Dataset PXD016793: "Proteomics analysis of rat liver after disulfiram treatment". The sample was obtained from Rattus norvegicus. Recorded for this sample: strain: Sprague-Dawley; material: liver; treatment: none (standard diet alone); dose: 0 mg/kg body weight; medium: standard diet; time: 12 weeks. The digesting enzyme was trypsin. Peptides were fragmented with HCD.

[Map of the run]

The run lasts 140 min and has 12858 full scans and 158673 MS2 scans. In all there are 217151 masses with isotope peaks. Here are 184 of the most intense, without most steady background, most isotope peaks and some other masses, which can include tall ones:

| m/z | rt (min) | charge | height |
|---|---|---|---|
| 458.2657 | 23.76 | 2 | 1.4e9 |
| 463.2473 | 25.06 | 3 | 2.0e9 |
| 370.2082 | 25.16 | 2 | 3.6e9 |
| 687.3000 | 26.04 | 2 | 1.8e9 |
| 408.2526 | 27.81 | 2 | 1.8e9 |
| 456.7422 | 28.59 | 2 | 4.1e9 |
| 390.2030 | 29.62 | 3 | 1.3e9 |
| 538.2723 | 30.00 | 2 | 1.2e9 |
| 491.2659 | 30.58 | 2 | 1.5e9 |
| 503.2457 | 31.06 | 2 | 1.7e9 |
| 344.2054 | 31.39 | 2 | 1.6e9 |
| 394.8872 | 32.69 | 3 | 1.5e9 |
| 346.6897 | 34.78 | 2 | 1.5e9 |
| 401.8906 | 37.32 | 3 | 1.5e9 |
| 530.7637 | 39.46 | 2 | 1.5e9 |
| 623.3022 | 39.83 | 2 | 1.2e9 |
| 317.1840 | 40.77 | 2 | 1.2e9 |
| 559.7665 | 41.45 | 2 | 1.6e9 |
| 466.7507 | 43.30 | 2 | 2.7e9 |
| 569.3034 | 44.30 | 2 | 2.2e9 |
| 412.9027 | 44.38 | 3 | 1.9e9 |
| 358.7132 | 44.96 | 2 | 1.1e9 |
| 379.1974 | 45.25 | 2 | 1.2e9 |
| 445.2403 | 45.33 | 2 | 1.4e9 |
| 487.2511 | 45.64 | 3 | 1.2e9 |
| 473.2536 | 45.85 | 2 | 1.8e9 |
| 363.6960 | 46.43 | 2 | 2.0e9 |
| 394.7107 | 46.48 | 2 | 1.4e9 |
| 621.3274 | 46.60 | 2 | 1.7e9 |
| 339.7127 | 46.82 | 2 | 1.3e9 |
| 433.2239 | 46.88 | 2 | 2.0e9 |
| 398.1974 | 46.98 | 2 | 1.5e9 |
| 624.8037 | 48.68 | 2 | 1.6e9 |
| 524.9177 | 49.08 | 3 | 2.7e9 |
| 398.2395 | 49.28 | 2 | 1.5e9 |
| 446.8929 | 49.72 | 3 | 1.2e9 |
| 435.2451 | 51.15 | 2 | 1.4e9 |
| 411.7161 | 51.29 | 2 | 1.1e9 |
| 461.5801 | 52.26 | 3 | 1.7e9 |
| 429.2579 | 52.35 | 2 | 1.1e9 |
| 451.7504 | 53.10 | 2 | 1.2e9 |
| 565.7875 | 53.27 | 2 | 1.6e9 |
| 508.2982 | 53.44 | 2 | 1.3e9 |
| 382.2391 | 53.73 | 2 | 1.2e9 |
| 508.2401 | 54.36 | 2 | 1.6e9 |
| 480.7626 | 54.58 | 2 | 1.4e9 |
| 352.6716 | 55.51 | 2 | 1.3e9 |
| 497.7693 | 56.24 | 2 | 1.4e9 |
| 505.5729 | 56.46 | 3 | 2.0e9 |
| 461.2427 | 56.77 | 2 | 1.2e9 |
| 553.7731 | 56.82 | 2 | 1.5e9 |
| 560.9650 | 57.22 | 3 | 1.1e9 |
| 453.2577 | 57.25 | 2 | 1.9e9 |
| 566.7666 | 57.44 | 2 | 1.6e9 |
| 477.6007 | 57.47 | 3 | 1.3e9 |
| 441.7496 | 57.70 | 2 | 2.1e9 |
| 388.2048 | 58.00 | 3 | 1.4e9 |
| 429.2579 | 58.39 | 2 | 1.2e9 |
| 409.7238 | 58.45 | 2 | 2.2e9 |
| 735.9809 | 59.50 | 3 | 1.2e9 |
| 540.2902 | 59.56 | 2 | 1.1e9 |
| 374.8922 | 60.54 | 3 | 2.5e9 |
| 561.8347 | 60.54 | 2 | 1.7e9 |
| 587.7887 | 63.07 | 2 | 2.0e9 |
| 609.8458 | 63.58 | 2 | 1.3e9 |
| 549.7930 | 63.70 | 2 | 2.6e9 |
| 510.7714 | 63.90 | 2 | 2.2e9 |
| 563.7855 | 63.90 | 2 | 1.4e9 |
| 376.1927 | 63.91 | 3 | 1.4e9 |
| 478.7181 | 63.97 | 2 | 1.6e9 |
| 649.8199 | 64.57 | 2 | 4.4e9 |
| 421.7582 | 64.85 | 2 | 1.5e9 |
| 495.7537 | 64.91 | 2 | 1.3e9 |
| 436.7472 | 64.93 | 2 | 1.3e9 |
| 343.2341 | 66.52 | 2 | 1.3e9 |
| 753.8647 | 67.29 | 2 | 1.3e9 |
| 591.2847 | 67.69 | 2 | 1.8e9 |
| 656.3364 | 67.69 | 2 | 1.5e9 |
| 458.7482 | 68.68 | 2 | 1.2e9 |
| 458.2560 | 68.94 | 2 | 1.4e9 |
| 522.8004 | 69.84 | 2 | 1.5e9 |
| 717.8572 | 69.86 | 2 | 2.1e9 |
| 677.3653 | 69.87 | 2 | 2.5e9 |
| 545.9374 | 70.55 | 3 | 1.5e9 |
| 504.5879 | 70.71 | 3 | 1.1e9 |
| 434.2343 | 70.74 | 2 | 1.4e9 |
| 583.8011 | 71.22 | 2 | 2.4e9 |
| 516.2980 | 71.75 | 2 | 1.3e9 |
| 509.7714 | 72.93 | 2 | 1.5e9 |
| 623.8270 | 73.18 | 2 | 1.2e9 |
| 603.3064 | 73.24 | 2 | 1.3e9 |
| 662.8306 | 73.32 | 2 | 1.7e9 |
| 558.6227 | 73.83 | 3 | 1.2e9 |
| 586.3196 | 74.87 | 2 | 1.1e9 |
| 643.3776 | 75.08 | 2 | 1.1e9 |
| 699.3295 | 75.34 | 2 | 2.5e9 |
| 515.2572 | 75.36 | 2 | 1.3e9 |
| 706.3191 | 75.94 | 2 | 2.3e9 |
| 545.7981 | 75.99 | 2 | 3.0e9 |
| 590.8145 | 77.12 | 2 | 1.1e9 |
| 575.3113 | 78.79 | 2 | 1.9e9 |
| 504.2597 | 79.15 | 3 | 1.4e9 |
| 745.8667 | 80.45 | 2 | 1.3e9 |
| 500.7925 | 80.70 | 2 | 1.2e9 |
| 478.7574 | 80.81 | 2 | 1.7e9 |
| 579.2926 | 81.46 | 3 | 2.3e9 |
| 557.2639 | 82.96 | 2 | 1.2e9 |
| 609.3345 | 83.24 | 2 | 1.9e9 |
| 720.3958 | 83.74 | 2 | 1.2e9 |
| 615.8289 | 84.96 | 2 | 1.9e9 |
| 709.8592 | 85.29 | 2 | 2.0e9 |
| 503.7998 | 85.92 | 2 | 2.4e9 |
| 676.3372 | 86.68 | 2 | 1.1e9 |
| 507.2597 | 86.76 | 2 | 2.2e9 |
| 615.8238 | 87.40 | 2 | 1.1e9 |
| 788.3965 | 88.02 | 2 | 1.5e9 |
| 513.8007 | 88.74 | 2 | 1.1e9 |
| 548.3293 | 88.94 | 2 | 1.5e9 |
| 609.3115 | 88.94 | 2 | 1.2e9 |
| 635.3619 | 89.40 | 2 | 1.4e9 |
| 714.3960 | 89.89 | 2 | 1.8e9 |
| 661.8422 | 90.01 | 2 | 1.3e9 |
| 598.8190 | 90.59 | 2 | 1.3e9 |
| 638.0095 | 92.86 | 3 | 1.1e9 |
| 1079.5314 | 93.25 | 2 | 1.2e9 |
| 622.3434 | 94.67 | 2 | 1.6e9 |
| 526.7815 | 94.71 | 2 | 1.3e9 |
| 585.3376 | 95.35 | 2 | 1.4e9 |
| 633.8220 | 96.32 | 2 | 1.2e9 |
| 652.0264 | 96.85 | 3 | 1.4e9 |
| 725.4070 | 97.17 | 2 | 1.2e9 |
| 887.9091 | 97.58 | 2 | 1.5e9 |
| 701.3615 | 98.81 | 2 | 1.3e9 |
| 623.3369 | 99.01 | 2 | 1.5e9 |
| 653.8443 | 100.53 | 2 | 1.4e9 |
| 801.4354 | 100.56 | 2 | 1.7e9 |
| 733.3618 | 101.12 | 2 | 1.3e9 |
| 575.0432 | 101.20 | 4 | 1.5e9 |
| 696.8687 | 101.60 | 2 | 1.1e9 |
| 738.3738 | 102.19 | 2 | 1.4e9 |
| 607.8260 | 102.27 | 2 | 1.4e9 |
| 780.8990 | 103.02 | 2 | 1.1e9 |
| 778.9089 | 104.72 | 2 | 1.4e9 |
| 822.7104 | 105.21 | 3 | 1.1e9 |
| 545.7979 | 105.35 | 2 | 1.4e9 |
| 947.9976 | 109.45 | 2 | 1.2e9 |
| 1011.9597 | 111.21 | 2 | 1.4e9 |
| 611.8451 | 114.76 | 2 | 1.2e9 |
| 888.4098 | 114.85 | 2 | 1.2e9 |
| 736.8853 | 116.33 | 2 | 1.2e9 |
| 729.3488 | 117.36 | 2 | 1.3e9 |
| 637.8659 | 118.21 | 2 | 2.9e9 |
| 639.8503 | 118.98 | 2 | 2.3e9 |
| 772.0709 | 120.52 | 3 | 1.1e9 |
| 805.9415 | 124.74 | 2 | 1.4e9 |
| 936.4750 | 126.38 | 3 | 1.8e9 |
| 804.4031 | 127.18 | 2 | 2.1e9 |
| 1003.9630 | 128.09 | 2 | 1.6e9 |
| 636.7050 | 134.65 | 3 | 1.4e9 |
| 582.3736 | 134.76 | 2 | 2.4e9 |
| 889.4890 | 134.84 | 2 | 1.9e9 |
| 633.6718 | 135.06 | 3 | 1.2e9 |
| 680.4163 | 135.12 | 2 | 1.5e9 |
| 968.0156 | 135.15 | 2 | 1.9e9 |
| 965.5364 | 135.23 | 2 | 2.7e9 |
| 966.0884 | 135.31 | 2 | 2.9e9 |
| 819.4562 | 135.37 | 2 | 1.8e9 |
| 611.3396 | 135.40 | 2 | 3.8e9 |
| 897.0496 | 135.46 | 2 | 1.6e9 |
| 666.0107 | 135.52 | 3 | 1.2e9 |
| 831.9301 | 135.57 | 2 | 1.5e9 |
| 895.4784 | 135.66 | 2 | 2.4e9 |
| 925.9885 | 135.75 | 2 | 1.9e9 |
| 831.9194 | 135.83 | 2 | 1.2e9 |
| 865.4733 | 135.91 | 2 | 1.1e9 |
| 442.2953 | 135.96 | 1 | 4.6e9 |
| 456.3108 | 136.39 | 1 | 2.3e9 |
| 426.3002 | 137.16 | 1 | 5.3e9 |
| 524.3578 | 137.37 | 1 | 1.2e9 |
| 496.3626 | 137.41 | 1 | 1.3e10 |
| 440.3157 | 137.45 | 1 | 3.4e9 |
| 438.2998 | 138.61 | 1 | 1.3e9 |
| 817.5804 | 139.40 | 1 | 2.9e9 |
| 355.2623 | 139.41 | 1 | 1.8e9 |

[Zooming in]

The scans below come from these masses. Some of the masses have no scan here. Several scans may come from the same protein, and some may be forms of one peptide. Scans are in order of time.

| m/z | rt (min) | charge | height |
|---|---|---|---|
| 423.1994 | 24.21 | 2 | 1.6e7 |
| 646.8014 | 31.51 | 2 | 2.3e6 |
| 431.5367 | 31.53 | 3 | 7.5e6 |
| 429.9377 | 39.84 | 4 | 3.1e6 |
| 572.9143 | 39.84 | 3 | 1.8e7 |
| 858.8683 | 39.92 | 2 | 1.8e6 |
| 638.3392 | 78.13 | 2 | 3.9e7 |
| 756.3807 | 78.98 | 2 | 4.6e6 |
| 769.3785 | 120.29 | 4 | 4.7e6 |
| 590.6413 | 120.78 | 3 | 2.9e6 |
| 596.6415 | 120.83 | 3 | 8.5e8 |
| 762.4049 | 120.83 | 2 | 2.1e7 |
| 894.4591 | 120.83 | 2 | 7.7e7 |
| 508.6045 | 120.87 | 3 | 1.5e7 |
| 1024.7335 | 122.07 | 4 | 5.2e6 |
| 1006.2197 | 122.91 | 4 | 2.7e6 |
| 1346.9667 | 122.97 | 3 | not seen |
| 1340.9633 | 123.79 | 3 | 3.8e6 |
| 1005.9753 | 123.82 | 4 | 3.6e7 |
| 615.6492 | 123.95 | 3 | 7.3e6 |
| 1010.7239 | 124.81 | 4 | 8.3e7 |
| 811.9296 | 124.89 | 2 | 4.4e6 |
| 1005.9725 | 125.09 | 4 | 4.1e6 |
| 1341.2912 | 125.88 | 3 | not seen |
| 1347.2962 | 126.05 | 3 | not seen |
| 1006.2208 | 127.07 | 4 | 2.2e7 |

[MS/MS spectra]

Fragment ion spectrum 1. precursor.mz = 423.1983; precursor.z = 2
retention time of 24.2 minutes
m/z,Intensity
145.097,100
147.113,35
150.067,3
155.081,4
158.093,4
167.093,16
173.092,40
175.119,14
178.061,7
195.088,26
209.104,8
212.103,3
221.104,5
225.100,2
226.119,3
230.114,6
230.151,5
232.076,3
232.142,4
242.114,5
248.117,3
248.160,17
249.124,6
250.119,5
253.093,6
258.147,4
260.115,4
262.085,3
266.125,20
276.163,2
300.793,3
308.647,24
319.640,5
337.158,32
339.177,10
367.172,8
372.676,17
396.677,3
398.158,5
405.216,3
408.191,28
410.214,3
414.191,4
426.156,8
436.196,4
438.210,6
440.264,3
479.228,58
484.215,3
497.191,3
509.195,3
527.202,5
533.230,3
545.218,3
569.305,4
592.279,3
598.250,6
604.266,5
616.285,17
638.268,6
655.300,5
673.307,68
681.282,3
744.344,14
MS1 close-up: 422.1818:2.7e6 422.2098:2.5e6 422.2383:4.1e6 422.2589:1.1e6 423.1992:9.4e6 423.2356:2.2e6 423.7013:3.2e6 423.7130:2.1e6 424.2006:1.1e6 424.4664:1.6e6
Match: TAGHAC(cam)TK
Chance of being right: 99%
From: Fructose-bisphosphate aldolase B (Aldob, P00884)
Assignments: 145.10: a2; 147.11: y1; 155.08: b2-H2O; 167.09: internal GH-CO; 173.09: b2; 195.09: internal GH; 209.10: internal HA; 212.10: b3-H2O; 230.11: b3; 230.15: y2-H2O; 232.08: internal AC(cam); 248.16: y2; 262.09: internal C(cam)T; 266.13: internal AGH; 308.65: y5(2+); 337.16: y6(2+); 339.18: a4; 367.17: b4; 372.68: y7(2+); 408.19: y3; 410.21: a5; 414.19: prec-H2O(2+); 426.16: internal GHAC(cam); 438.21: b5; 479.23: y4; 616.29: y5; 655.30: y6-H2O; 673.31: y6; 681.28: b7-H2O; 744.34: y7

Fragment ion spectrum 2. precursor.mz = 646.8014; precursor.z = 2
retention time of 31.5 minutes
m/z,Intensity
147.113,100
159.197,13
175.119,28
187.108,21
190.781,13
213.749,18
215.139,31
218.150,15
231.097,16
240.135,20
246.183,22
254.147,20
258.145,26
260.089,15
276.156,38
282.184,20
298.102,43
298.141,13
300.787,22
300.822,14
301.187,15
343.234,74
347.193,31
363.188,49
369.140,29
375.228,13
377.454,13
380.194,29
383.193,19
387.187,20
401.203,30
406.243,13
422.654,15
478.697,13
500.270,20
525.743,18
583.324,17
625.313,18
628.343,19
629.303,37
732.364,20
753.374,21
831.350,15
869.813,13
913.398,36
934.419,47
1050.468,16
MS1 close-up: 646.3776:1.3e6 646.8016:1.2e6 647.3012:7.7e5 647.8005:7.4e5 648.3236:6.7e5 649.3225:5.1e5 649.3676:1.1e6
Match: LEHC(cam)QYVSEK
Chance of being right: 99%
From: Fructose-bisphosphate aldolase B (Aldob, P00884)
Assignments: 147.11: y1; 215.14: a2; 258.15: y2-H2O; 276.16: y2; 363.19: y3; 380.19: b3; 525.74: y8(2+); 625.31: y5; 753.37: y6; 831.35: b6; 913.40: y7; 1050.47: y8

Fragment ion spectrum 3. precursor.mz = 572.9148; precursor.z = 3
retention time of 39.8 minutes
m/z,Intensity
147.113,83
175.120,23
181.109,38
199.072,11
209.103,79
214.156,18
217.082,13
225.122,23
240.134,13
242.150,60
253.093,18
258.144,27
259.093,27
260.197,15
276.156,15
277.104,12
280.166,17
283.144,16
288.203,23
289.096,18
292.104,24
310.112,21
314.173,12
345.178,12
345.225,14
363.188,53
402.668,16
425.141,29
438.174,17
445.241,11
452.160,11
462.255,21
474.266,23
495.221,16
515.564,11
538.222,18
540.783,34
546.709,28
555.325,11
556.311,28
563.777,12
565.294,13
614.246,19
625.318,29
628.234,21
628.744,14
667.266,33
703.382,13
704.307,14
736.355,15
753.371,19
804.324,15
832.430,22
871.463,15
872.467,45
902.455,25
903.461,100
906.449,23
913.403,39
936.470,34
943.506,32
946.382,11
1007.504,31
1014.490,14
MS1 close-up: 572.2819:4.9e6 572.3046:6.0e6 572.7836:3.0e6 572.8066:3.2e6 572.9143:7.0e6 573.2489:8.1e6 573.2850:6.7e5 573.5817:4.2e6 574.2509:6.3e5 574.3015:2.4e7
Compared with scan 2, this peptide measures about 424.13 Da heavier. Recurring here: that scan's y1, y2, y3, y5, y6 and y7. Moved by the same mass: that scan's b3 to 804.32 (b7 here).
Match: GDHDLEHC(cam)QYVSEK
Chance of being right: 99%
From: Fructose-bisphosphate aldolase B (Aldob, P00884)
Assignments: 147.11: y1; 258.14: y2-H2O; 276.16: y2; 292.10: b3-H2O; 310.11: b3; 345.18: y3-H2O; 363.19: y3; 402.67: b7(2+); 425.14: b4; 452.16: internal C(cam)QY; 462.26: y4; 495.22: internal HDLE; 515.56: y12(3+); 538.22: b5; 546.71: b9(2+); 625.32: y5; 628.23: b10(2+); 667.27: b6; 704.31: y11(2+); 736.36: y6-NH3; 753.37: y6; 804.32: b7; 913.40: y7

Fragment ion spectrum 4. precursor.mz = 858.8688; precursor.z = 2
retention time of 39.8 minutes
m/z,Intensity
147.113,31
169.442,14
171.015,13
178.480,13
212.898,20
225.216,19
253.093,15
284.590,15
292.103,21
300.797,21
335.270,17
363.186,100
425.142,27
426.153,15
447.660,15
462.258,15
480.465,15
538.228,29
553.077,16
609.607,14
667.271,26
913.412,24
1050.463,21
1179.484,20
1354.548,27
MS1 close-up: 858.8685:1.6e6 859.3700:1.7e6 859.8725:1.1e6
The same neutral mass as scan 3, in a different charge state and at about the same time. Recurring here: scan 3's b4, b5, b6, y1, y3, y4 and y7.
Match: GDHDLEHC(cam)QYVSEK
Chance of being right: 99%
From: Fructose-bisphosphate aldolase B (Aldob, P00884)
Assignments: 147.11: y1; 253.09: internal DH; 292.10: b3-H2O; 363.19: y3; 425.14: b4; 426.15: internal HC(cam)Q; 462.26: y4; 538.23: b5; 667.27: b6; 913.41: y7; 1050.46: y8; 1354.55: b11

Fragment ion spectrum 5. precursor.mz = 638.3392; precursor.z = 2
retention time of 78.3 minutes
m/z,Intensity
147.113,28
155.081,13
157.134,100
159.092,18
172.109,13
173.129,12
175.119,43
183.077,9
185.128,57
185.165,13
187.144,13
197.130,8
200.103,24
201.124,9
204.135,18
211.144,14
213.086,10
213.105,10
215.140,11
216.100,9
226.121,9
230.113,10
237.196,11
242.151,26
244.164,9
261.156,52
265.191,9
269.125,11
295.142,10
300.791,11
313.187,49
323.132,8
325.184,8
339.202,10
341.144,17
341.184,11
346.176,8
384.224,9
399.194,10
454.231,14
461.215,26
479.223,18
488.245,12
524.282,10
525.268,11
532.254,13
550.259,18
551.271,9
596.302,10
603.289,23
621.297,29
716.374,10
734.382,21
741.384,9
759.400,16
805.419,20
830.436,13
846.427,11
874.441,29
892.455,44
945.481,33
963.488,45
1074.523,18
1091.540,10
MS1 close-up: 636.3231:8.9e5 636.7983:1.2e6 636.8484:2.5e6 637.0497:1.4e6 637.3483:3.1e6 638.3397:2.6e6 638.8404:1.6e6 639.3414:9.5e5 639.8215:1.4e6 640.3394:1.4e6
Match: ALQASALAAW(diox)GGK
Chance of being right: 90%
From: Fructose-bisphosphate aldolase B (Aldob, P00884)
Assignments: 147.11: y1; 157.13: a2; 159.09: immonium W; 172.11: internal QA-CO; 185.13: b2; 200.10: internal QA; 204.14: y2; 230.11: internal ASA; 242.15: internal LQ; 261.16: y3; 313.19: b3; 384.22: b4; 454.23: b5-NH3; 461.22: y4-H2O; 479.22: y4; 524.28: b6-H2O; 525.27: b6-NH3; 550.26: y5; 621.30: y6; 734.38: y7; 805.42: y8; 874.44: y9-H2O; 892.46: y9; 945.48: y10-H2O; 963.49: y10; 1074.52: y11-NH3; 1091.54: y11

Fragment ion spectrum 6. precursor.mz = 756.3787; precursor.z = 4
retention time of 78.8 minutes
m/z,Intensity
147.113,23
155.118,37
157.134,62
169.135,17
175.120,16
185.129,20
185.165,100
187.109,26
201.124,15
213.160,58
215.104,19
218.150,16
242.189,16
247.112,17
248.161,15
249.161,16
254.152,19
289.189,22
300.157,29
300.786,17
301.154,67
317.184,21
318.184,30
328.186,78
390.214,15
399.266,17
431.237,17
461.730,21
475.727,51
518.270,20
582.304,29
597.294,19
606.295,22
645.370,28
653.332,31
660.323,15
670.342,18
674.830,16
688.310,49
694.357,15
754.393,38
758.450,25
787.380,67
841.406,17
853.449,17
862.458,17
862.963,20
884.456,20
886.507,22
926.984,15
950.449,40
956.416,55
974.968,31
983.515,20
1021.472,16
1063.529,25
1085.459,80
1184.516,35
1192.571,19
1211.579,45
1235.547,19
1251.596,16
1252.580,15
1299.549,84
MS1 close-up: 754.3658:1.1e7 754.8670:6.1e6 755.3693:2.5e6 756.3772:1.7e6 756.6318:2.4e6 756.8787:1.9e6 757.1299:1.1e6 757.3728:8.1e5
Match: ALNDHHVYLEGTLLKPN(deam)M(ox)LTAGHAC(cam)TK picked at isotope +1
Chance of being right: 70%
Could also be: ALNDHHVYLEGTLLKPNM(ox)LTAGHAC(cam)TK picked at isotope +2 (5%)
The 1 Da shift has two readings: isotope or deamidation.
From: Fructose-bisphosphate aldolase B (Aldob, P00884), if the peptide is right
Assignments, assuming the first: 147.11: y1; 157.13: a2; 185.13: b2; 248.16: y2; 475.73: b8(2+); 660.32: a6; 688.31: b6; 787.38: b7; 950.45: b8; 1063.53: b9; 1192.57: b10

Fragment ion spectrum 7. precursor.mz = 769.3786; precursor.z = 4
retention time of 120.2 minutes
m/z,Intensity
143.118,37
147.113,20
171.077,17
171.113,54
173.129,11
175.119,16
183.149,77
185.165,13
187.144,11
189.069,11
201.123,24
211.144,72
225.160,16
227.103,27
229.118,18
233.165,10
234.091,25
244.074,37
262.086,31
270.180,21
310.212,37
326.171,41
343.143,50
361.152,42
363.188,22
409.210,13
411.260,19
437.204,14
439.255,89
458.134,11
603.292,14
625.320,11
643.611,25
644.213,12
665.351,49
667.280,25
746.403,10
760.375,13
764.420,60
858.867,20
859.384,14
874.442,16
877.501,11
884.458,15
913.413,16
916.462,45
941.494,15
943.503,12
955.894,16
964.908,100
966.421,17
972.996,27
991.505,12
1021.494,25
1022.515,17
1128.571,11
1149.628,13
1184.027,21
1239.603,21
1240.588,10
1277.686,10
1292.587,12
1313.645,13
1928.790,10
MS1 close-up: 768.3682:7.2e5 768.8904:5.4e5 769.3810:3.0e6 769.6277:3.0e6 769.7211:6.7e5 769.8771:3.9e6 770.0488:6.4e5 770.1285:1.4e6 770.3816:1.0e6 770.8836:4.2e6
Relative to scan 4, the neutral mass is about 1357.76 Da heavier. The peaks in common include that scan's y1, y3 and y7.
Match: GLVPIVEPEVLPDGDHDLEHC(cam)QYVSEK
Chance of being right: 90%
From: Fructose-bisphosphate aldolase B (Aldob, P00884)
Assignments: 143.12: a2; 147.11: y1; 171.11: b2; 270.18: b3; 310.21: internal LVP; 326.17: internal VEP; 363.19: y3; 439.26: internal PIVE; 625.32: y5; 643.61: y16(3+); 665.35: internal PIVEPE; 858.87: y14(2+); 913.41: y7; 955.89: y16-H2O(2+); 964.91: y16(2+); 1184.03: y20(2+); 1292.59: y10; 1928.79: y16

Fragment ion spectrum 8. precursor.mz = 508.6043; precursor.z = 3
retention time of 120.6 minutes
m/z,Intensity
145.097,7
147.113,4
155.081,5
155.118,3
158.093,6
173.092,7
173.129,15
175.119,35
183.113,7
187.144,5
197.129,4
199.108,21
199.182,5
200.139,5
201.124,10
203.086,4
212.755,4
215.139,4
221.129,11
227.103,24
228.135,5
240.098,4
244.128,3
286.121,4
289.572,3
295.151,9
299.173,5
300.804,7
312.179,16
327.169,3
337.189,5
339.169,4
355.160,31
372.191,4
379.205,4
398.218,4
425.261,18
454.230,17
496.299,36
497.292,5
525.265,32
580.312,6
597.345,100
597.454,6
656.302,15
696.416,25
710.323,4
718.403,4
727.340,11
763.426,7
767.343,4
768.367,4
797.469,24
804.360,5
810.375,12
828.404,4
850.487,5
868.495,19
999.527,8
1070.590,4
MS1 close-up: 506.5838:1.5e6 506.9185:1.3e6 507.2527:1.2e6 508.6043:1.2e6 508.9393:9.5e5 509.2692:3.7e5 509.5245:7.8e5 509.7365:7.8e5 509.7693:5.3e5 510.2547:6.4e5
Match: PEQVAMATVTALHR
Chance of being right: 99%
From: Fructose-bisphosphate aldolase B (Aldob, P00884)
Assignments: 145.10: internal AT-CO; 155.08: internal AT-H2O; 158.09: y1-NH3; 173.09: internal AT; 173.13: internal TV-CO; 175.12: y1; 183.11: internal TV-H2O; 199.11: a2; 200.14: internal QV-CO; 201.12: internal TV; 203.09: internal AM; 227.10: b2; 228.14: internal QV; 295.15: y2-NH3; 299.17: y5(2+); 312.18: y2; 327.17: a3; 355.16: b3; 425.26: y3; 454.23: b4; 496.30: y4; 525.27: b5; 580.31: y5-NH3; 597.35: y5; 656.30: b6; 696.42: y6; 710.32: b7-NH3; 727.34: b7; 797.47: y7; 810.38: b8-H2O; 828.40: b8; 850.49: y8-H2O; 868.50: y8; 999.53: y9; 1070.59: y10

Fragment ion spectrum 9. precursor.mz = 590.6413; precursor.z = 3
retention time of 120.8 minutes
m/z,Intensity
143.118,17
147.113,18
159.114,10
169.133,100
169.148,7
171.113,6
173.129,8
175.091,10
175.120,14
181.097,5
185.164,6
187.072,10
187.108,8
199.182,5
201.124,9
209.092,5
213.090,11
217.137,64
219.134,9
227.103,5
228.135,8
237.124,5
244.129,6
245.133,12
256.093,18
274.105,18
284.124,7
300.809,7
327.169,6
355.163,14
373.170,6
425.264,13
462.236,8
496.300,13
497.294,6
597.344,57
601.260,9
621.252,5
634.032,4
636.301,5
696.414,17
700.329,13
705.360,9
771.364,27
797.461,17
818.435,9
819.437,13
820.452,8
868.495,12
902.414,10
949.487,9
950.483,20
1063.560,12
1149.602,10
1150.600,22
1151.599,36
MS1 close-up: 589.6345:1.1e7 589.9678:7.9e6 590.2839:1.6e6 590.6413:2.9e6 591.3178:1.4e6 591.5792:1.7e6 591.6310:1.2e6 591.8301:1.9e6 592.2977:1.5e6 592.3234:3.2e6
Against scan 8, the neutral mass is about 246.11 Da heavier. Recurring here: scan 8's y1, y3, y4, y5, y6, y7 and y8. Shifted by that mass: scan 8's b3 to 601.26 (b5 here), b4 to 700.33 (b6 here), b5 to 771.36 (b7 here), b6 to 902.41 (b8 here).
Match: YT(-h2o)PEQVAMATVTALHR
Chance of being right: 60%
Could also be: YTPE(-h2o)QVAMATVTALHR (25%)
Too few site-determining ions to place the modification firmly.
From: Fructose-bisphosphate aldolase B (Aldob, P00884)
Assignments, assuming the first: 175.12: y1; 355.16: internal PEQ; 425.26: y3; 496.30: y4; 597.34: y5; 601.26: b5; 696.41: y6; 700.33: b6; 705.36: y13-NH3(2+); 771.36: b7; 797.46: y7; 868.50: y8; 902.41: b8

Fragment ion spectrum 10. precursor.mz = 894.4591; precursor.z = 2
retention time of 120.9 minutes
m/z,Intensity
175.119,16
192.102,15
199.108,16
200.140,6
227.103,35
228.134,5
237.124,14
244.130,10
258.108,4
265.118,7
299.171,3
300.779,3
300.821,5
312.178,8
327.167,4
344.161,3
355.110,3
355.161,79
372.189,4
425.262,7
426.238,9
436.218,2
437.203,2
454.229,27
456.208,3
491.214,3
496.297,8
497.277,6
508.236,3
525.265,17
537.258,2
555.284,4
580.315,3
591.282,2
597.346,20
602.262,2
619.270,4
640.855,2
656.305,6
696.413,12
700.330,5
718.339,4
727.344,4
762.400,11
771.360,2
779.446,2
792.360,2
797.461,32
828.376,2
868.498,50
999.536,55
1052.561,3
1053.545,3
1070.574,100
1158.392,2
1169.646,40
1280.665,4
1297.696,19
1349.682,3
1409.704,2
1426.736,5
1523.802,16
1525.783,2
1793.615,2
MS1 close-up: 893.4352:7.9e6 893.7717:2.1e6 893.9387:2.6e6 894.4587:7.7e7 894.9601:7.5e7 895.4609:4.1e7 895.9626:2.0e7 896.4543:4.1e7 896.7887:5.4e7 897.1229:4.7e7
Relative to scan 8, the neutral mass is about 264.11 Da heavier. The two peak together, so the shorter may have broken off the longer in the ion source. Recurring here: scan 8's y3, y4, y5, y6, y7, y8, y9 and y10. Shifted by that mass: scan 8's b2 to 491.21 (b4 here), b3 to 619.27 (b5 here), b4 to 718.34 (b6 here).
Match: YTPEQVAMATVTALHR
Chance of being right: 99%
From: Fructose-bisphosphate aldolase B (Aldob, P00884)
Assignments: 175.12: y1; 199.11: internal TP; 200.14: internal QV-CO; 227.10: internal PE; 228.13: internal QV; 237.12: a2; 258.11: internal EQ; 265.12: b2; 299.17: internal QVA; 312.18: y2; 344.16: b3-H2O; 355.16: internal PEQ; 425.26: y3; 426.24: y8-NH3(2+); 454.23: internal PEQV; 456.21: internal TPEQ; 491.21: b4; 496.30: y4; 525.27: internal PEQVA; 580.32: y5-NH3; 597.35: y5; 619.27: b5; 656.31: internal PEQVAM; 696.41: y6; 700.33: b6-H2O; 718.34: b6; 762.40: y14(2+); 771.36: b7-H2O; 779.45: y7-H2O; 797.46: y7; 868.50: y8; 999.54: y9; 1052.56: y10-H2O; 1053.55: y10-NH3; 1070.57: y10; 1169.65: y11; 1280.67: y12-NH3; 1297.70: y12; 1409.70: y13-NH3; 1426.74: y13; 1523.80: y14

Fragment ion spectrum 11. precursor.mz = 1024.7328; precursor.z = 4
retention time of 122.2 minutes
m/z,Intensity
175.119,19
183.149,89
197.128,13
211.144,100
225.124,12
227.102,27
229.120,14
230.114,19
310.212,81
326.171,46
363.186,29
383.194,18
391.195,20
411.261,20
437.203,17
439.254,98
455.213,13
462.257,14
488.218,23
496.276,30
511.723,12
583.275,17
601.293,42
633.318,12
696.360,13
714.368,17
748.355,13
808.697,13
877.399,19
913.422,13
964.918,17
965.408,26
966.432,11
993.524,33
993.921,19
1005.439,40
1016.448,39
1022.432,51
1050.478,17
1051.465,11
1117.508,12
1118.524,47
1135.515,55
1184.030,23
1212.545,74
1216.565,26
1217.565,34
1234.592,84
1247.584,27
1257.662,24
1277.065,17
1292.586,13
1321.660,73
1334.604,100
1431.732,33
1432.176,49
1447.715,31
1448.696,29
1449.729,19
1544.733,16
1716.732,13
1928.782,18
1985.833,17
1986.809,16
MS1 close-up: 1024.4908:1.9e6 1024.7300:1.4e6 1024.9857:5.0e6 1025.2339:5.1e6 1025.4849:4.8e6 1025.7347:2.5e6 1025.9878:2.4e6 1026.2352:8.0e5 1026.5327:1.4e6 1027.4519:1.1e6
Match: no peptide assigned

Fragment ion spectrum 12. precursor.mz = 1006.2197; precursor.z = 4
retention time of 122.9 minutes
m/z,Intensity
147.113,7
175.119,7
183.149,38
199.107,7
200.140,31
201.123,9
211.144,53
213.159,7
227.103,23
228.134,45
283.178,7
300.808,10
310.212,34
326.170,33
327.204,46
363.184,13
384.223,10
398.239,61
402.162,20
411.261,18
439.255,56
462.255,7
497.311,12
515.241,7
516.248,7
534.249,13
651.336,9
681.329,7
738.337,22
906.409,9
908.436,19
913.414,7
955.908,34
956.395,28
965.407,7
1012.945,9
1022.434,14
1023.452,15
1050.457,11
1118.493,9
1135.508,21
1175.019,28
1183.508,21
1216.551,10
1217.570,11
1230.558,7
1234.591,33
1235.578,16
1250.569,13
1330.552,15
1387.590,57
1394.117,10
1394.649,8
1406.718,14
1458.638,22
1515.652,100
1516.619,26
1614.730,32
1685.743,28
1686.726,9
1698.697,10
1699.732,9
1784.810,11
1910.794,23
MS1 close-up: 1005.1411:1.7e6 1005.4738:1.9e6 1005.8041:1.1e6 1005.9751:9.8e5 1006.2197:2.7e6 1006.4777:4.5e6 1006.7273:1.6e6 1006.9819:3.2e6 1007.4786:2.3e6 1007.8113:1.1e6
Match: no confident match

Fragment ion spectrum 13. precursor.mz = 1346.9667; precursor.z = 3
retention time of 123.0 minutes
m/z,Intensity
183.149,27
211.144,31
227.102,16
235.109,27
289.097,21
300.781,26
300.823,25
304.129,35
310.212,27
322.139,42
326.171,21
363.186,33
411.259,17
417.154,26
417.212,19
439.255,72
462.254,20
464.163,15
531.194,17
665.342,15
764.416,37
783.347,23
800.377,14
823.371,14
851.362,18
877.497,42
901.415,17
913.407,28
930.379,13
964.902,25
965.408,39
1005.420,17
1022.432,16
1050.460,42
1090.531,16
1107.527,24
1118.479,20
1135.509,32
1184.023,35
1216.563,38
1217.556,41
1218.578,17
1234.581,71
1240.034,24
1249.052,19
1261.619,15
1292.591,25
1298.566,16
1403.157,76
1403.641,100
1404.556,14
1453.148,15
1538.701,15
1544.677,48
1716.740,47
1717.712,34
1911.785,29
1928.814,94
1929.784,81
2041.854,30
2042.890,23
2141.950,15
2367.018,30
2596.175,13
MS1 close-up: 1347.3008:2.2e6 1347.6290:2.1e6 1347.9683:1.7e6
Relative to scan 7, this peptide measures about 964.39 Da heavier. The peaks in common include that scan's y3, y7, y10, y16, y16(2+) and y20(2+). Moved by the same mass: that scan's b2 to 1135.51 (b10 here), b3 to 1234.58 (b11 here).
Match: YASIC(cam)QQNGLVPIVEPEVLPDGDHDLEHC(cam)QYVSEK
Chance of being right: 99%
From: Fructose-bisphosphate aldolase B (Aldob, P00884)
Assignments: 183.15: internal PI-CO; 211.14: internal PI; 227.10: internal EP; 235.11: b2; 289.10: internal C(cam)Q; 304.13: b3-H2O; 310.21: internal LVP; 322.14: b3; 326.17: internal VEP; 363.19: y3; 417.15: internal C(cam)QQ; 417.21: b4-H2O; 439.26: internal PIVE; 462.25: y4; 531.19: internal C(cam)QQN; 823.37: a7; 851.36: b7; 913.41: y7; 964.90: y16(2+); 965.41: b8; 1005.42: b9-NH3; 1022.43: b9; 1050.46: y8; 1107.53: a10; 1118.48: b10-NH3; 1135.51: b10; 1184.02: y20(2+); 1216.56: b11-H2O; 1217.56: b11-NH3; 1234.58: b11; 1240.03: y21-NH3(2+); 1292.59: y10; 1403.16: y24(2+); 1544.68: y12; 1716.74: y14; 1911.79: y16-NH3; 1928.81: y16; 2041.85: y17; 2367.02: y20

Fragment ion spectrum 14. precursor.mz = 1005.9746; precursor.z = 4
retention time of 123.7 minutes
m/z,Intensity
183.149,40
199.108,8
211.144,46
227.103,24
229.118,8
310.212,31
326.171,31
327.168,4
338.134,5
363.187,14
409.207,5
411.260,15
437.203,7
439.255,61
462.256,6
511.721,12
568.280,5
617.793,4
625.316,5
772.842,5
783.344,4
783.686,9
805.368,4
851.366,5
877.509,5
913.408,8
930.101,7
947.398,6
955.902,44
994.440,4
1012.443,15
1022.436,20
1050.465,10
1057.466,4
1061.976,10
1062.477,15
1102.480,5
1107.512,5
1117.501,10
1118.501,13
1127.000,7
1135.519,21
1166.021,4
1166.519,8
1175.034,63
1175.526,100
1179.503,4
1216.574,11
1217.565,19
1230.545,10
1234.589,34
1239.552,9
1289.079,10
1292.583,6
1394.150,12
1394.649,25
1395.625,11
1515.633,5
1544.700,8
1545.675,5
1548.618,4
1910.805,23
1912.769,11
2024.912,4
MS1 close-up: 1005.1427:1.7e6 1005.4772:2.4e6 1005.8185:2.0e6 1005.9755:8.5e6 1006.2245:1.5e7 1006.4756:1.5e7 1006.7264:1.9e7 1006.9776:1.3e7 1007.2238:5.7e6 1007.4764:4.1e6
Match: YASIC(cam)QQNGLVPIVEPEVLPDGD(-h2o)HDLEHC(cam)QYVSEK
Chance of being right: 40%
Could also be: YASIC(cam)QQNGLVPIVEPEVLPD(-h2o)GDHDLEHC(cam)QYVSEK (40%)
Too few site-determining ions to place the modification firmly.
From: Fructose-bisphosphate aldolase B (Aldob, P00884)
Assignments, assuming the first: 183.15: internal PI-CO; 199.11: internal EP-CO; 211.14: internal PI; 227.10: internal EP; 229.12: internal VE; 310.21: internal LVP; 326.17: internal VEP; 363.19: y3; 439.26: internal PIVE; 462.26: y4; 625.32: y5; 772.84: y12(2+); 783.69: y20(3+); 851.37: b7; 913.41: y7; 947.40: b8-H2O; 955.90: y16(2+); 994.44: a9; 1012.44: y17(2+); 1022.44: b9; 1050.47: y8; 1061.98: y18(2+); 1062.48: y18(2+) isotope; 1117.50: b10-H2O; 1118.50: b10-NH3; 1135.52: b10; 1166.02: y20-H2O(2+); 1166.52: y20-NH3(2+); 1175.03: y20(2+); 1175.53: y20(2+) isotope; 1179.50: y9; 1216.57: b11-H2O; 1217.57: b11-NH3; 1230.55: y21-H2O(2+); 1234.59: b11; 1239.55: y21(2+); 1289.08: y22(2+); 1292.58: y10; 1394.15: y24(2+); 1394.65: y24(2+) isotope; 1910.81: y16

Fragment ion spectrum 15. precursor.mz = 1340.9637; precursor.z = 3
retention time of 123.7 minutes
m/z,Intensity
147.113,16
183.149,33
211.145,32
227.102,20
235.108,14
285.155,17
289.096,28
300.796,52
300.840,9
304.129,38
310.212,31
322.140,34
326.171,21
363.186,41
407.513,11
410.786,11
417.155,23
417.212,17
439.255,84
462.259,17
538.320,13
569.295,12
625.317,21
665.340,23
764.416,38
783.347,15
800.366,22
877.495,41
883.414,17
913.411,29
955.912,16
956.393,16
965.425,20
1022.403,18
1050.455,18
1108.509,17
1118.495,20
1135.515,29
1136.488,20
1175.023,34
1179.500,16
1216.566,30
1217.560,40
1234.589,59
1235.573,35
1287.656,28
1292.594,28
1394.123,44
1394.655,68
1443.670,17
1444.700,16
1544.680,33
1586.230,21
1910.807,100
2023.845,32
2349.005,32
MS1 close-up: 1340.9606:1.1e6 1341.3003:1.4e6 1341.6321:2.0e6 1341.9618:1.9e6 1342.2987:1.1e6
Match: YASIC(cam)QQNGLVPIVEPEVLPD(-h2o)GDHDLEHC(cam)QYVSEK
Chance of being right: 40%
Could also be: YASIC(cam)QQNGLVPIVEPEVLPDGD(-h2o)HDLEHC(cam)QYVSEK (40%)
Too few site-determining ions to place the modification firmly.
From: Fructose-bisphosphate aldolase B (Aldob, P00884)
Assignments, assuming the first: 147.11: y1; 183.15: internal PI-CO; 211.15: internal PI; 227.10: internal EP; 235.11: b2; 285.16: internal NGL; 289.10: internal C(cam)Q; 304.13: b3-H2O; 310.21: internal LVP; 322.14: b3; 326.17: internal VEP; 363.19: y3; 417.16: internal C(cam)QQ; 417.21: b4-H2O; 439.26: internal PIVE; 462.26: y4; 625.32: y5; 913.41: y7; 955.91: y16(2+); 965.43: b8; 1050.46: y8; 1118.50: b10-NH3; 1135.52: b10; 1175.02: y20(2+); 1179.50: y9; 1216.57: b11-H2O; 1217.56: b11-NH3; 1234.59: b11; 1292.59: y10; 1394.12: y24(2+); 1443.67: y25(2+); 1444.70: b13; 1544.68: y12; 1910.81: y16; 2023.85: y17; 2349.01: y20

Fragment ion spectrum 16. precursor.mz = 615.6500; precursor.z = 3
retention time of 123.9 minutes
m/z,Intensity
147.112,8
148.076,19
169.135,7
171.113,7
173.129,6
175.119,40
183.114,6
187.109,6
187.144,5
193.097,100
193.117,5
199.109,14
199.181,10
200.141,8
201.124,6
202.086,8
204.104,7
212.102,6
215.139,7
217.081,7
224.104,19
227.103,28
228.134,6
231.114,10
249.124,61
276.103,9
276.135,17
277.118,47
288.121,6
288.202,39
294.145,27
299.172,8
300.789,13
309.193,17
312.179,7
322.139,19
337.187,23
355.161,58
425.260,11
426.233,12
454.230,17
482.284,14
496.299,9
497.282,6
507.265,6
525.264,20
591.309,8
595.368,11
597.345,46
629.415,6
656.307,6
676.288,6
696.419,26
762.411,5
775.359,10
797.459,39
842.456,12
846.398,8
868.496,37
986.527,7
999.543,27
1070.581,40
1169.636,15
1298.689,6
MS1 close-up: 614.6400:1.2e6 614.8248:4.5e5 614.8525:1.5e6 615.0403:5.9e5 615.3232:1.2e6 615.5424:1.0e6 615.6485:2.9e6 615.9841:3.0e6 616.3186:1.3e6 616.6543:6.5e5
Against scan 10, this peptide measures about 57.02 Da heavier. Recurring here: that scan's y5, y6, y7, y8, y9, y10, y11 and y14(2+). Moved by the same mass: that scan's b2 to 322.14, b5 to 676.29, b6 to 775.36.
Match: (cam)-YTPEQVAMATVTALHR
Chance of being right: 70%
From: Fructose-bisphosphate aldolase B (Aldob, P00884), if the peptide is right
Assignments: 171.11: internal VA; 173.13: internal TV-CO; 175.12: y1; 183.11: internal TV-H2O; 193.10: a1; 199.11: internal TP; 200.14: internal QV-CO; 201.12: internal TV; 227.10: internal PE; 228.13: internal QV; 294.15: a2; 299.17: y5(2+); 312.18: y2; 322.14: b2; 355.16: internal PEQ; 425.26: y3; 426.23: y8-NH3(2+); 454.23: internal PEQV; 496.30: y4; 525.26: internal PEQVA; 597.35: y5; 656.31: internal PEQVAM; 676.29: b5; 696.42: y6; 762.41: y14(2+); 775.36: b6; 797.46: y7; 846.40: b7; 868.50: y8; 999.54: y9; 1070.58: y10; 1169.64: y11

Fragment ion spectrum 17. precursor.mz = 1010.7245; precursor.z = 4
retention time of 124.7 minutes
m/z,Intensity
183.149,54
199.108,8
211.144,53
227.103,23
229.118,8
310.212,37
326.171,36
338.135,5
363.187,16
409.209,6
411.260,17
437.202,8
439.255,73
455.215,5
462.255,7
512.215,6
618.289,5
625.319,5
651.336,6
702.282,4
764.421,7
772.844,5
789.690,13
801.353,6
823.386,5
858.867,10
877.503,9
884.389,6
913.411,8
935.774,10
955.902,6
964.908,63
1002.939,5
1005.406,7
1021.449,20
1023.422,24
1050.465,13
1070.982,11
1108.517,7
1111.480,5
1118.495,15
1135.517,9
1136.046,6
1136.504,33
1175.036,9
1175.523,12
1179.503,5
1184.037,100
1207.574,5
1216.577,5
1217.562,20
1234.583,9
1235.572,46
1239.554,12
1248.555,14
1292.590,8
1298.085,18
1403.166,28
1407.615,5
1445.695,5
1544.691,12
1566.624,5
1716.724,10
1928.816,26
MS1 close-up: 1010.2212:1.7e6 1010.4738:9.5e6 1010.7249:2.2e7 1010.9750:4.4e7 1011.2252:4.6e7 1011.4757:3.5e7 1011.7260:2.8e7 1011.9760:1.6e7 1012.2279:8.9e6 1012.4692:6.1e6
Relative to scan 13, this peptide measures about 0.99 Da heavier. Recurring here: that scan's y8, y10, y12, y14, y16, y16(2+), y20(2+) and y24(2+). Shifted by that mass: scan 13's b9 to 1023.42, b10 to 1136.50, b11 to 1235.57.
Match: YASIC(cam)QQN(deam)GLVPIVEPEVLPDGDHDLEHC(cam)QYVSEK
Chance of being right: 75%
Could also be: YASIC(cam)Q(deam)QNGLVPIVEPEVLPDGDHDLEHC(cam)QYVSEK (5%); YASIC(cam)QQ(deam)NGLVPIVEPEVLPDGDHDLEHC(cam)QYVSEK (5%)
Too few site-determining ions to place the modification firmly.
From: Fructose-bisphosphate aldolase B (Aldob, P00884)
Assignments, assuming the first: 183.15: internal PI-CO; 199.11: internal EP-CO; 211.14: internal PI; 227.10: internal EP; 229.12: internal VE; 310.21: internal LVP; 326.17: internal VEP; 363.19: y3; 439.26: internal PIVE; 455.22: internal VEPE; 462.26: y4; 625.32: y5; 651.34: internal PEVLPD; 772.84: y12(2+); 789.69: y20(3+); 858.87: y14(2+); 913.41: y7; 935.77: y24(3+); 955.90: y16-H2O(2+); 964.91: y16(2+); 1005.41: b9-H2O; 1021.45: y17(2+); 1023.42: b9; 1050.47: y8; 1070.98: y18(2+); 1118.50: b10-H2O; 1135.52: y19(2+); 1136.50: b10; 1175.04: y20-H2O(2+); 1175.52: y20-NH3(2+); 1179.50: y9; 1184.04: y20(2+); 1207.57: a11; 1217.56: b11-H2O; 1235.57: b11; 1239.55: y21-H2O(2+); 1248.56: y21(2+); 1292.59: y10; 1298.09: y22(2+); 1403.17: y24(2+); 1407.62: y11; 1445.70: b13; 1544.69: y12; 1716.72: y14; 1928.82: y16

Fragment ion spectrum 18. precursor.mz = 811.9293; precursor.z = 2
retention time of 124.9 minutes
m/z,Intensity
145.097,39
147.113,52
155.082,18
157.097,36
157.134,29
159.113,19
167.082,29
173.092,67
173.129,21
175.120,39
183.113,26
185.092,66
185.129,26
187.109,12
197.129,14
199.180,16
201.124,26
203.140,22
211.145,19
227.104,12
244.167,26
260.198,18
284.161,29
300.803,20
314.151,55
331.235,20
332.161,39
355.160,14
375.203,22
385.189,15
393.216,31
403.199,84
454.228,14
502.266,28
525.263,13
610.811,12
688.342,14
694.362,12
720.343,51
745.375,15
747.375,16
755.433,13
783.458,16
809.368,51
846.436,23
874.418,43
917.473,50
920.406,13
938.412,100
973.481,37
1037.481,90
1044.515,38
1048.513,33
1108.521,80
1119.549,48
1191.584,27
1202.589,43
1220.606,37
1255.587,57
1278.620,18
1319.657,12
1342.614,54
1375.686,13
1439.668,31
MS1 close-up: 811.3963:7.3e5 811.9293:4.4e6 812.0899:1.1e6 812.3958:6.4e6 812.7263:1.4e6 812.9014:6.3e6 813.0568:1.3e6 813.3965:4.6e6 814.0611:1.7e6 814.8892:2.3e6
Match: KYTPEQVAMATVTAL
Chance of being right: 99%
From: Fructose-bisphosphate aldolase B (Aldob, P00884)
Assignments: 185.13: y2-H2O; 203.14: y2; 375.20: b3-H2O; 393.22: b3; 610.81: b11(2+); 747.38: b6; 846.44: b7; 917.47: b8; 1048.51: b9; 1119.55: b10; 1202.59: b11-H2O; 1220.61: b11; 1319.66: b12

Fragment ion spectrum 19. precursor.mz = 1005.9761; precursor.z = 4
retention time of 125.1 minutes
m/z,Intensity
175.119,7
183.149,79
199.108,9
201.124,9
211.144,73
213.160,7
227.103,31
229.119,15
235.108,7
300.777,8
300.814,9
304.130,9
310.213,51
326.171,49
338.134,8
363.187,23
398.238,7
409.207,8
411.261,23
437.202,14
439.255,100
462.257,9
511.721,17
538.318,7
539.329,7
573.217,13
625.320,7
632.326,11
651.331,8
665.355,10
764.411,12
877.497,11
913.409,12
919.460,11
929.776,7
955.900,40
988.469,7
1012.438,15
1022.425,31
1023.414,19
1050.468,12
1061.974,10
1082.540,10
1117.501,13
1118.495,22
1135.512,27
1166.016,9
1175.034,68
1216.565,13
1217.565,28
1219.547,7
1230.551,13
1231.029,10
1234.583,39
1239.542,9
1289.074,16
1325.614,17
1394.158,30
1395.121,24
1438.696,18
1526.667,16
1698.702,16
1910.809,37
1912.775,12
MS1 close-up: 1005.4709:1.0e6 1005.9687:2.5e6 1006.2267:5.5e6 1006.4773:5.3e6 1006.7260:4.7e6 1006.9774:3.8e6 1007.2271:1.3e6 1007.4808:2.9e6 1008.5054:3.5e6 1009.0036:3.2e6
Compared with scan 13, the neutral mass is about 18.00 Da lighter. Recurring here: that scan's b2, b9, b10, b11, y3, y4, y7 and y8. Shifted by that mass, divided by the ion's charge: scan 13's y12 to 1526.67, y14 to 1698.70, y16 to 1910.81, y16(2+) to 955.90, y20(2+) to 1175.03.
Match: YASIC(cam)QQNGLVPIVEPEVLPDGDHD(-h2o)LEHC(cam)QYVSEK
Chance of being right: 55%
Could also be: YASIC(cam)QQNGLVPIVEPEVLPDGD(-h2o)HDLEHC(cam)QYVSEK (15%); YASIC(cam)QQNGLVPIVEPEVLPDGDHDLE(-h2o)HC(cam)QYVSEK (10%)
Too few site-determining ions to place the modification firmly.
From: Fructose-bisphosphate aldolase B (Aldob, P00884), if the peptide is right
Assignments, assuming the first: 183.15: internal PI-CO; 199.11: internal EP-CO; 201.12: internal SI; 211.14: internal PI; 213.16: internal LV; 227.10: internal EP; 229.12: internal VE; 235.11: b2; 304.13: b3-H2O; 310.21: internal LVP; 326.17: internal VEP; 363.19: y3; 439.26: internal PIVE; 462.26: y4; 625.32: y5; 651.33: internal PEVLPD; 913.41: y7; 929.78: y24(3+); 955.90: y16(2+); 1012.44: y17(2+); 1022.43: b9; 1050.47: y8; 1061.97: y18(2+); 1117.50: b10-H2O; 1118.50: b10-NH3; 1135.51: b10; 1166.02: y20-H2O(2+); 1175.03: y20(2+); 1216.57: b11-H2O; 1217.57: b11-NH3; 1230.55: y21-H2O(2+); 1231.03: y21-NH3(2+); 1234.58: b11; 1239.54: y21(2+); 1289.07: y22(2+); 1394.16: y24(2+); 1526.67: y12; 1698.70: y14; 1910.81: y16

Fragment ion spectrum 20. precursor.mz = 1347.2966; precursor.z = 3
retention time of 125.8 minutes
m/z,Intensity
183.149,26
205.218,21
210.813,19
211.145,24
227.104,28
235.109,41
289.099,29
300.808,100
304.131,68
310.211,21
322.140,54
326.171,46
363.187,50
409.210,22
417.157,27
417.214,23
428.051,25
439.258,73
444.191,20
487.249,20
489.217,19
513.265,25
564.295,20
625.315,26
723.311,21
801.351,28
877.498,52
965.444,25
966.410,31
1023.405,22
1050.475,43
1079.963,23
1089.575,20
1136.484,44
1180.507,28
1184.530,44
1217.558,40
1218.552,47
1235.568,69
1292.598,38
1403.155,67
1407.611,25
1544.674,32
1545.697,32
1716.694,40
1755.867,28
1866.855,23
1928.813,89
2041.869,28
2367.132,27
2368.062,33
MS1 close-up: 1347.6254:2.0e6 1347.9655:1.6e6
Compared with scan 13, this peptide measures about 0.99 Da heavier. The peaks in common include that scan's b3, y3, y8, y10, y12, y16, y17 and y24(2+). Shifted by that mass: that scan's b8 to 966.41, b9 to 1023.41, b10 to 1136.48, b11 to 1235.57.
Match: YASIC(cam)QQN(deam)GLVPIVEPEVLPDGDHDLEHC(cam)QYVSEK
Chance of being right: 85%
From: Fructose-bisphosphate aldolase B (Aldob, P00884)
Assignments: 183.15: internal PI-CO; 211.15: internal PI; 235.11: b2; 304.13: b3-H2O; 310.21: internal LVP; 322.14: b3; 326.17: internal VEP; 363.19: y3; 417.16: internal C(cam)QQ; 417.21: b4-H2O; 625.32: y5; 723.31: b6; 966.41: b8; 1023.41: b9; 1050.48: y8; 1136.48: b10; 1217.56: b11-H2O; 1218.55: b11-NH3; 1235.57: b11; 1292.60: y10; 1403.16: y24(2+); 1407.61: y11; 1544.67: y12; 1716.69: y14; 1928.81: y16; 2041.87: y17

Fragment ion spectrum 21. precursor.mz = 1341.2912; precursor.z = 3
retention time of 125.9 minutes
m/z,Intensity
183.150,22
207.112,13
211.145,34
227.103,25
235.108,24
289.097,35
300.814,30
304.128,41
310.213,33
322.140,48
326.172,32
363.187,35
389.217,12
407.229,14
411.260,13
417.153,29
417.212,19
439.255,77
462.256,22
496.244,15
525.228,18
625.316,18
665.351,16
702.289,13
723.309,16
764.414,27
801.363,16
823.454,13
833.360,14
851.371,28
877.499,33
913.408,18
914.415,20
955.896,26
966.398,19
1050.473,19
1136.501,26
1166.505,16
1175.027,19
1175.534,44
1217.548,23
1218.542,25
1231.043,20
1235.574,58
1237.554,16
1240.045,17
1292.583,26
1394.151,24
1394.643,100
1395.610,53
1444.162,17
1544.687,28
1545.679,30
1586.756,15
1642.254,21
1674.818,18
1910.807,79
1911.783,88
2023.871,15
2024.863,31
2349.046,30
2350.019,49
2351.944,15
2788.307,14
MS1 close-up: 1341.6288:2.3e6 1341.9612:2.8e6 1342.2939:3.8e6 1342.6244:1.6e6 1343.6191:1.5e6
Match: unassigned

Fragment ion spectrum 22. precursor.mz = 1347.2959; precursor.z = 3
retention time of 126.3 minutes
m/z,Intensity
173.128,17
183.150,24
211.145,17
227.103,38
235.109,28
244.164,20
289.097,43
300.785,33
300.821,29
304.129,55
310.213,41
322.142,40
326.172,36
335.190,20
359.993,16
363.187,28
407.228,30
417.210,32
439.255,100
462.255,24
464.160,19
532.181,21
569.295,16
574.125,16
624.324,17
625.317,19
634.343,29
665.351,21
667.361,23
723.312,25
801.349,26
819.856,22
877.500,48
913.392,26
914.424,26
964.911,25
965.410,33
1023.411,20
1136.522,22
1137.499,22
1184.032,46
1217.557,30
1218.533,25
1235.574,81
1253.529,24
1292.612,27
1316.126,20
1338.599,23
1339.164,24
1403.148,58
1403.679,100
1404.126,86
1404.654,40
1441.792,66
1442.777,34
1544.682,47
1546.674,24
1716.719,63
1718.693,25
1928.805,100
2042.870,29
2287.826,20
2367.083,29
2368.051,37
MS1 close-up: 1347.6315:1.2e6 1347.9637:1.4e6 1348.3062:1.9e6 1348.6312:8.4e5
The same precursor as scan 20. Shared peaks include that scan's b11, y3, y5, y10, y12, y14, y16 and y24(2+).
Match: YASIC(cam)QQN(deam)GLVPIVEPEVLPDGDHDLEHC(cam)QYVSEK
Chance of being right: 80%
Could also be: YASIC(cam)QQ(deam)NGLVPIVEPEVLPDGDHDLEHC(cam)QYVSEK (5%)
Too few site-determining ions to place the modification firmly.
From: Fructose-bisphosphate aldolase B (Aldob, P00884)
Assignments, assuming the first: 235.11: b2; 304.13: b3-H2O; 310.21: internal LVP; 322.14: b3; 326.17: internal VEP; 363.19: y3; 417.21: b4-H2O; 439.26: internal PIVE; 462.26: y4; 532.18: internal C(cam)QQN(deam); 625.32: y5; 665.35: internal PIVEPE; 723.31: b6; 913.39: y7; 964.91: y16(2+); 965.41: y16(2+) isotope; 1023.41: b9; 1136.52: b10; 1184.03: y20(2+); 1217.56: b11-H2O; 1218.53: b11-NH3; 1235.57: b11; 1292.61: y10; 1403.15: y24(2+); 1544.68: y12; 1716.72: y14; 1928.81: y16; 2367.08: y20

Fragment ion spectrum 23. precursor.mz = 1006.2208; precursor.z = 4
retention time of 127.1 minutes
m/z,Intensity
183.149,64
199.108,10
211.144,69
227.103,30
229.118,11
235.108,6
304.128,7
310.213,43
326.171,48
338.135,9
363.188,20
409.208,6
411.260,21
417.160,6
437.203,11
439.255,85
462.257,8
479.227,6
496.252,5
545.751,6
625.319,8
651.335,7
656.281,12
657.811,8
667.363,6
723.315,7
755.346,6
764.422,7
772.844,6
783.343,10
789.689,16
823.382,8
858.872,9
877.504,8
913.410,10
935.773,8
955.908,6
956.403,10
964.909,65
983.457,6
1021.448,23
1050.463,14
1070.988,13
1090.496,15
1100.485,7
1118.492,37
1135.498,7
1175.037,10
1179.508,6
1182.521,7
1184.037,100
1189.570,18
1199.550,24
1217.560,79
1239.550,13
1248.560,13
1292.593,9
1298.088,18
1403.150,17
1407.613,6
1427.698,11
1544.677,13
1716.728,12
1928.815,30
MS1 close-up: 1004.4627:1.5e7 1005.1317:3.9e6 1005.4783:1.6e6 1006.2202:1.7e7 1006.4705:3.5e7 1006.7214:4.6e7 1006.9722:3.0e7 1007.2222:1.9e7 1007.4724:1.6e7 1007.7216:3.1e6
Match: YASIC(cam)QQN(-nh3)GLVPIVEPEVLPDGDHDLEHC(cam)QYVSEK
Chance of being right: 50%
Could also be: YASIC(cam)QQ(-nh3)NGLVPIVEPEVLPDGDHDLEHC(cam)QYVSEK (20%)
Too few site-determining ions to place the modification firmly.
From: Fructose-bisphosphate aldolase B (Aldob, P00884), if the peptide is right
Assignments, assuming the first: 183.15: internal PI-CO; 199.11: internal EP-CO; 211.14: internal PI; 227.10: internal EP; 229.12: internal VE; 235.11: b2; 304.13: b3-H2O; 310.21: internal LVP; 326.17: internal VEP; 363.19: y3; 439.26: internal PIVE; 462.26: y4; 625.32: y5; 651.34: internal PEVLPD; 723.32: b6; 772.84: y12(2+); 789.69: y20(3+); 858.87: y14(2+); 913.41: y7; 935.77: y24(3+); 955.91: y16-H2O(2+); 956.40: y16-NH3(2+); 964.91: y16(2+); 1021.45: y17(2+); 1050.46: y8; 1070.99: y18(2+); 1090.50: b29(3+); 1100.49: b10-H2O; 1118.49: b10; 1135.50: y19(2+); 1175.04: y20-H2O(2+); 1179.51: y9; 1184.04: y20(2+); 1189.57: a11; 1199.55: b11-H2O; 1217.56: b11; 1239.55: y21-H2O(2+); 1248.56: y21(2+); 1292.59: y10; 1298.09: y22(2+); 1403.15: y24(2+); 1407.61: y11; 1427.70: b13; 1544.68: y12; 1716.73: y14; 1928.82: y16

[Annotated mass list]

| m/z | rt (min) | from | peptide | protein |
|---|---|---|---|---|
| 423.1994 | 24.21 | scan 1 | TAGHAC(cam)TK | Aldob |
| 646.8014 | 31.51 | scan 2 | LEHC(cam)QYVSEK | Aldob |
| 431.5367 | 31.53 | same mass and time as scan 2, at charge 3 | LEHC(cam)QYVSEK | Aldob |
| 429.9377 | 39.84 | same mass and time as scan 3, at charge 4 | GDHDLEHC(cam)QYVSEK | Aldob |
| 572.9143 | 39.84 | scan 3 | GDHDLEHC(cam)QYVSEK | Aldob |
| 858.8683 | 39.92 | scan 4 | GDHDLEHC(cam)QYVSEK | Aldob |
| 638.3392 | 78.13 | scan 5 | ALQASALAAW(diox)GGK | Aldob |
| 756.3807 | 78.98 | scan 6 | ALNDHHVYLEGTLLKPN(deam)M(ox)LTAGHAC(cam)TK picked at isotope +1 (uncertain) | Aldob, if the peptide is right |
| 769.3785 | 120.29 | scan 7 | GLVPIVEPEVLPDGDHDLEHC(cam)QYVSEK | Aldob |
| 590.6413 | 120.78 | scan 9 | YT(-h2o)PEQVAMATVTALHR (site uncertain) | Aldob |
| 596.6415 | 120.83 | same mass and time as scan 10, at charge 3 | YTPEQVAMATVTALHR | Aldob |
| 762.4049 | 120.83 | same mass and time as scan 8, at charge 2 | PEQVAMATVTALHR | Aldob |
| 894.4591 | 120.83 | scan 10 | YTPEQVAMATVTALHR | Aldob |
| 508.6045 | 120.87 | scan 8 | PEQVAMATVTALHR | Aldob |
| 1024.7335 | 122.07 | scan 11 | not assigned | - |
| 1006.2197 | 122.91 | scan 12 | not assigned | - |
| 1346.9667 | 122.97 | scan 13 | YASIC(cam)QQNGLVPIVEPEVLPDGDHDLEHC(cam)QYVSEK | Aldob |
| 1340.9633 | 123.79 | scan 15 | YASIC(cam)QQNGLVPIVEPEVLPD(-h2o)GDHDLEHC(cam)QYVSEK (site uncertain) | Aldob |
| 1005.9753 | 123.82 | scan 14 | YASIC(cam)QQNGLVPIVEPEVLPDGD(-h2o)HDLEHC(cam)QYVSEK (site uncertain) | Aldob |
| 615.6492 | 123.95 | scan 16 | (cam)-YTPEQVAMATVTALHR (uncertain) | Aldob, if the peptide is right |
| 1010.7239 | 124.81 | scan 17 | YASIC(cam)QQN(deam)GLVPIVEPEVLPDGDHDLEHC(cam)QYVSEK (site uncertain) | Aldob |
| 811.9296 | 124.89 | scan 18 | KYTPEQVAMATVTAL | Aldob |
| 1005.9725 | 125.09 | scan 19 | YASIC(cam)QQNGLVPIVEPEVLPDGDHD(-h2o)LEHC(cam)QYVSEK (uncertain) | Aldob, if the peptide is right |
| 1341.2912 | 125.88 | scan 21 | not assigned | - |
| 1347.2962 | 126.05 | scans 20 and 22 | YASIC(cam)QQN(deam)GLVPIVEPEVLPDGDHDLEHC(cam)QYVSEK | Aldob |
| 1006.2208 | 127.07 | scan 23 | YASIC(cam)QQN(-nh3)GLVPIVEPEVLPDGDHDLEHC(cam)QYVSEK (only a guess) | Aldob, if the peptide is right |

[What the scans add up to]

- Scans 1, 2, 3, 4, 5, 7, 8, 9, 10, 13, 14, 15, 17, 18, 20 and 22: 9 peptides of Fructose-bisphosphate aldolase B (Aldob, P00884). These scans cover residues 174-208, 235-259 and 305-317 of its 364 residues. Scans 6, 16, 19 and 23 may belong here too.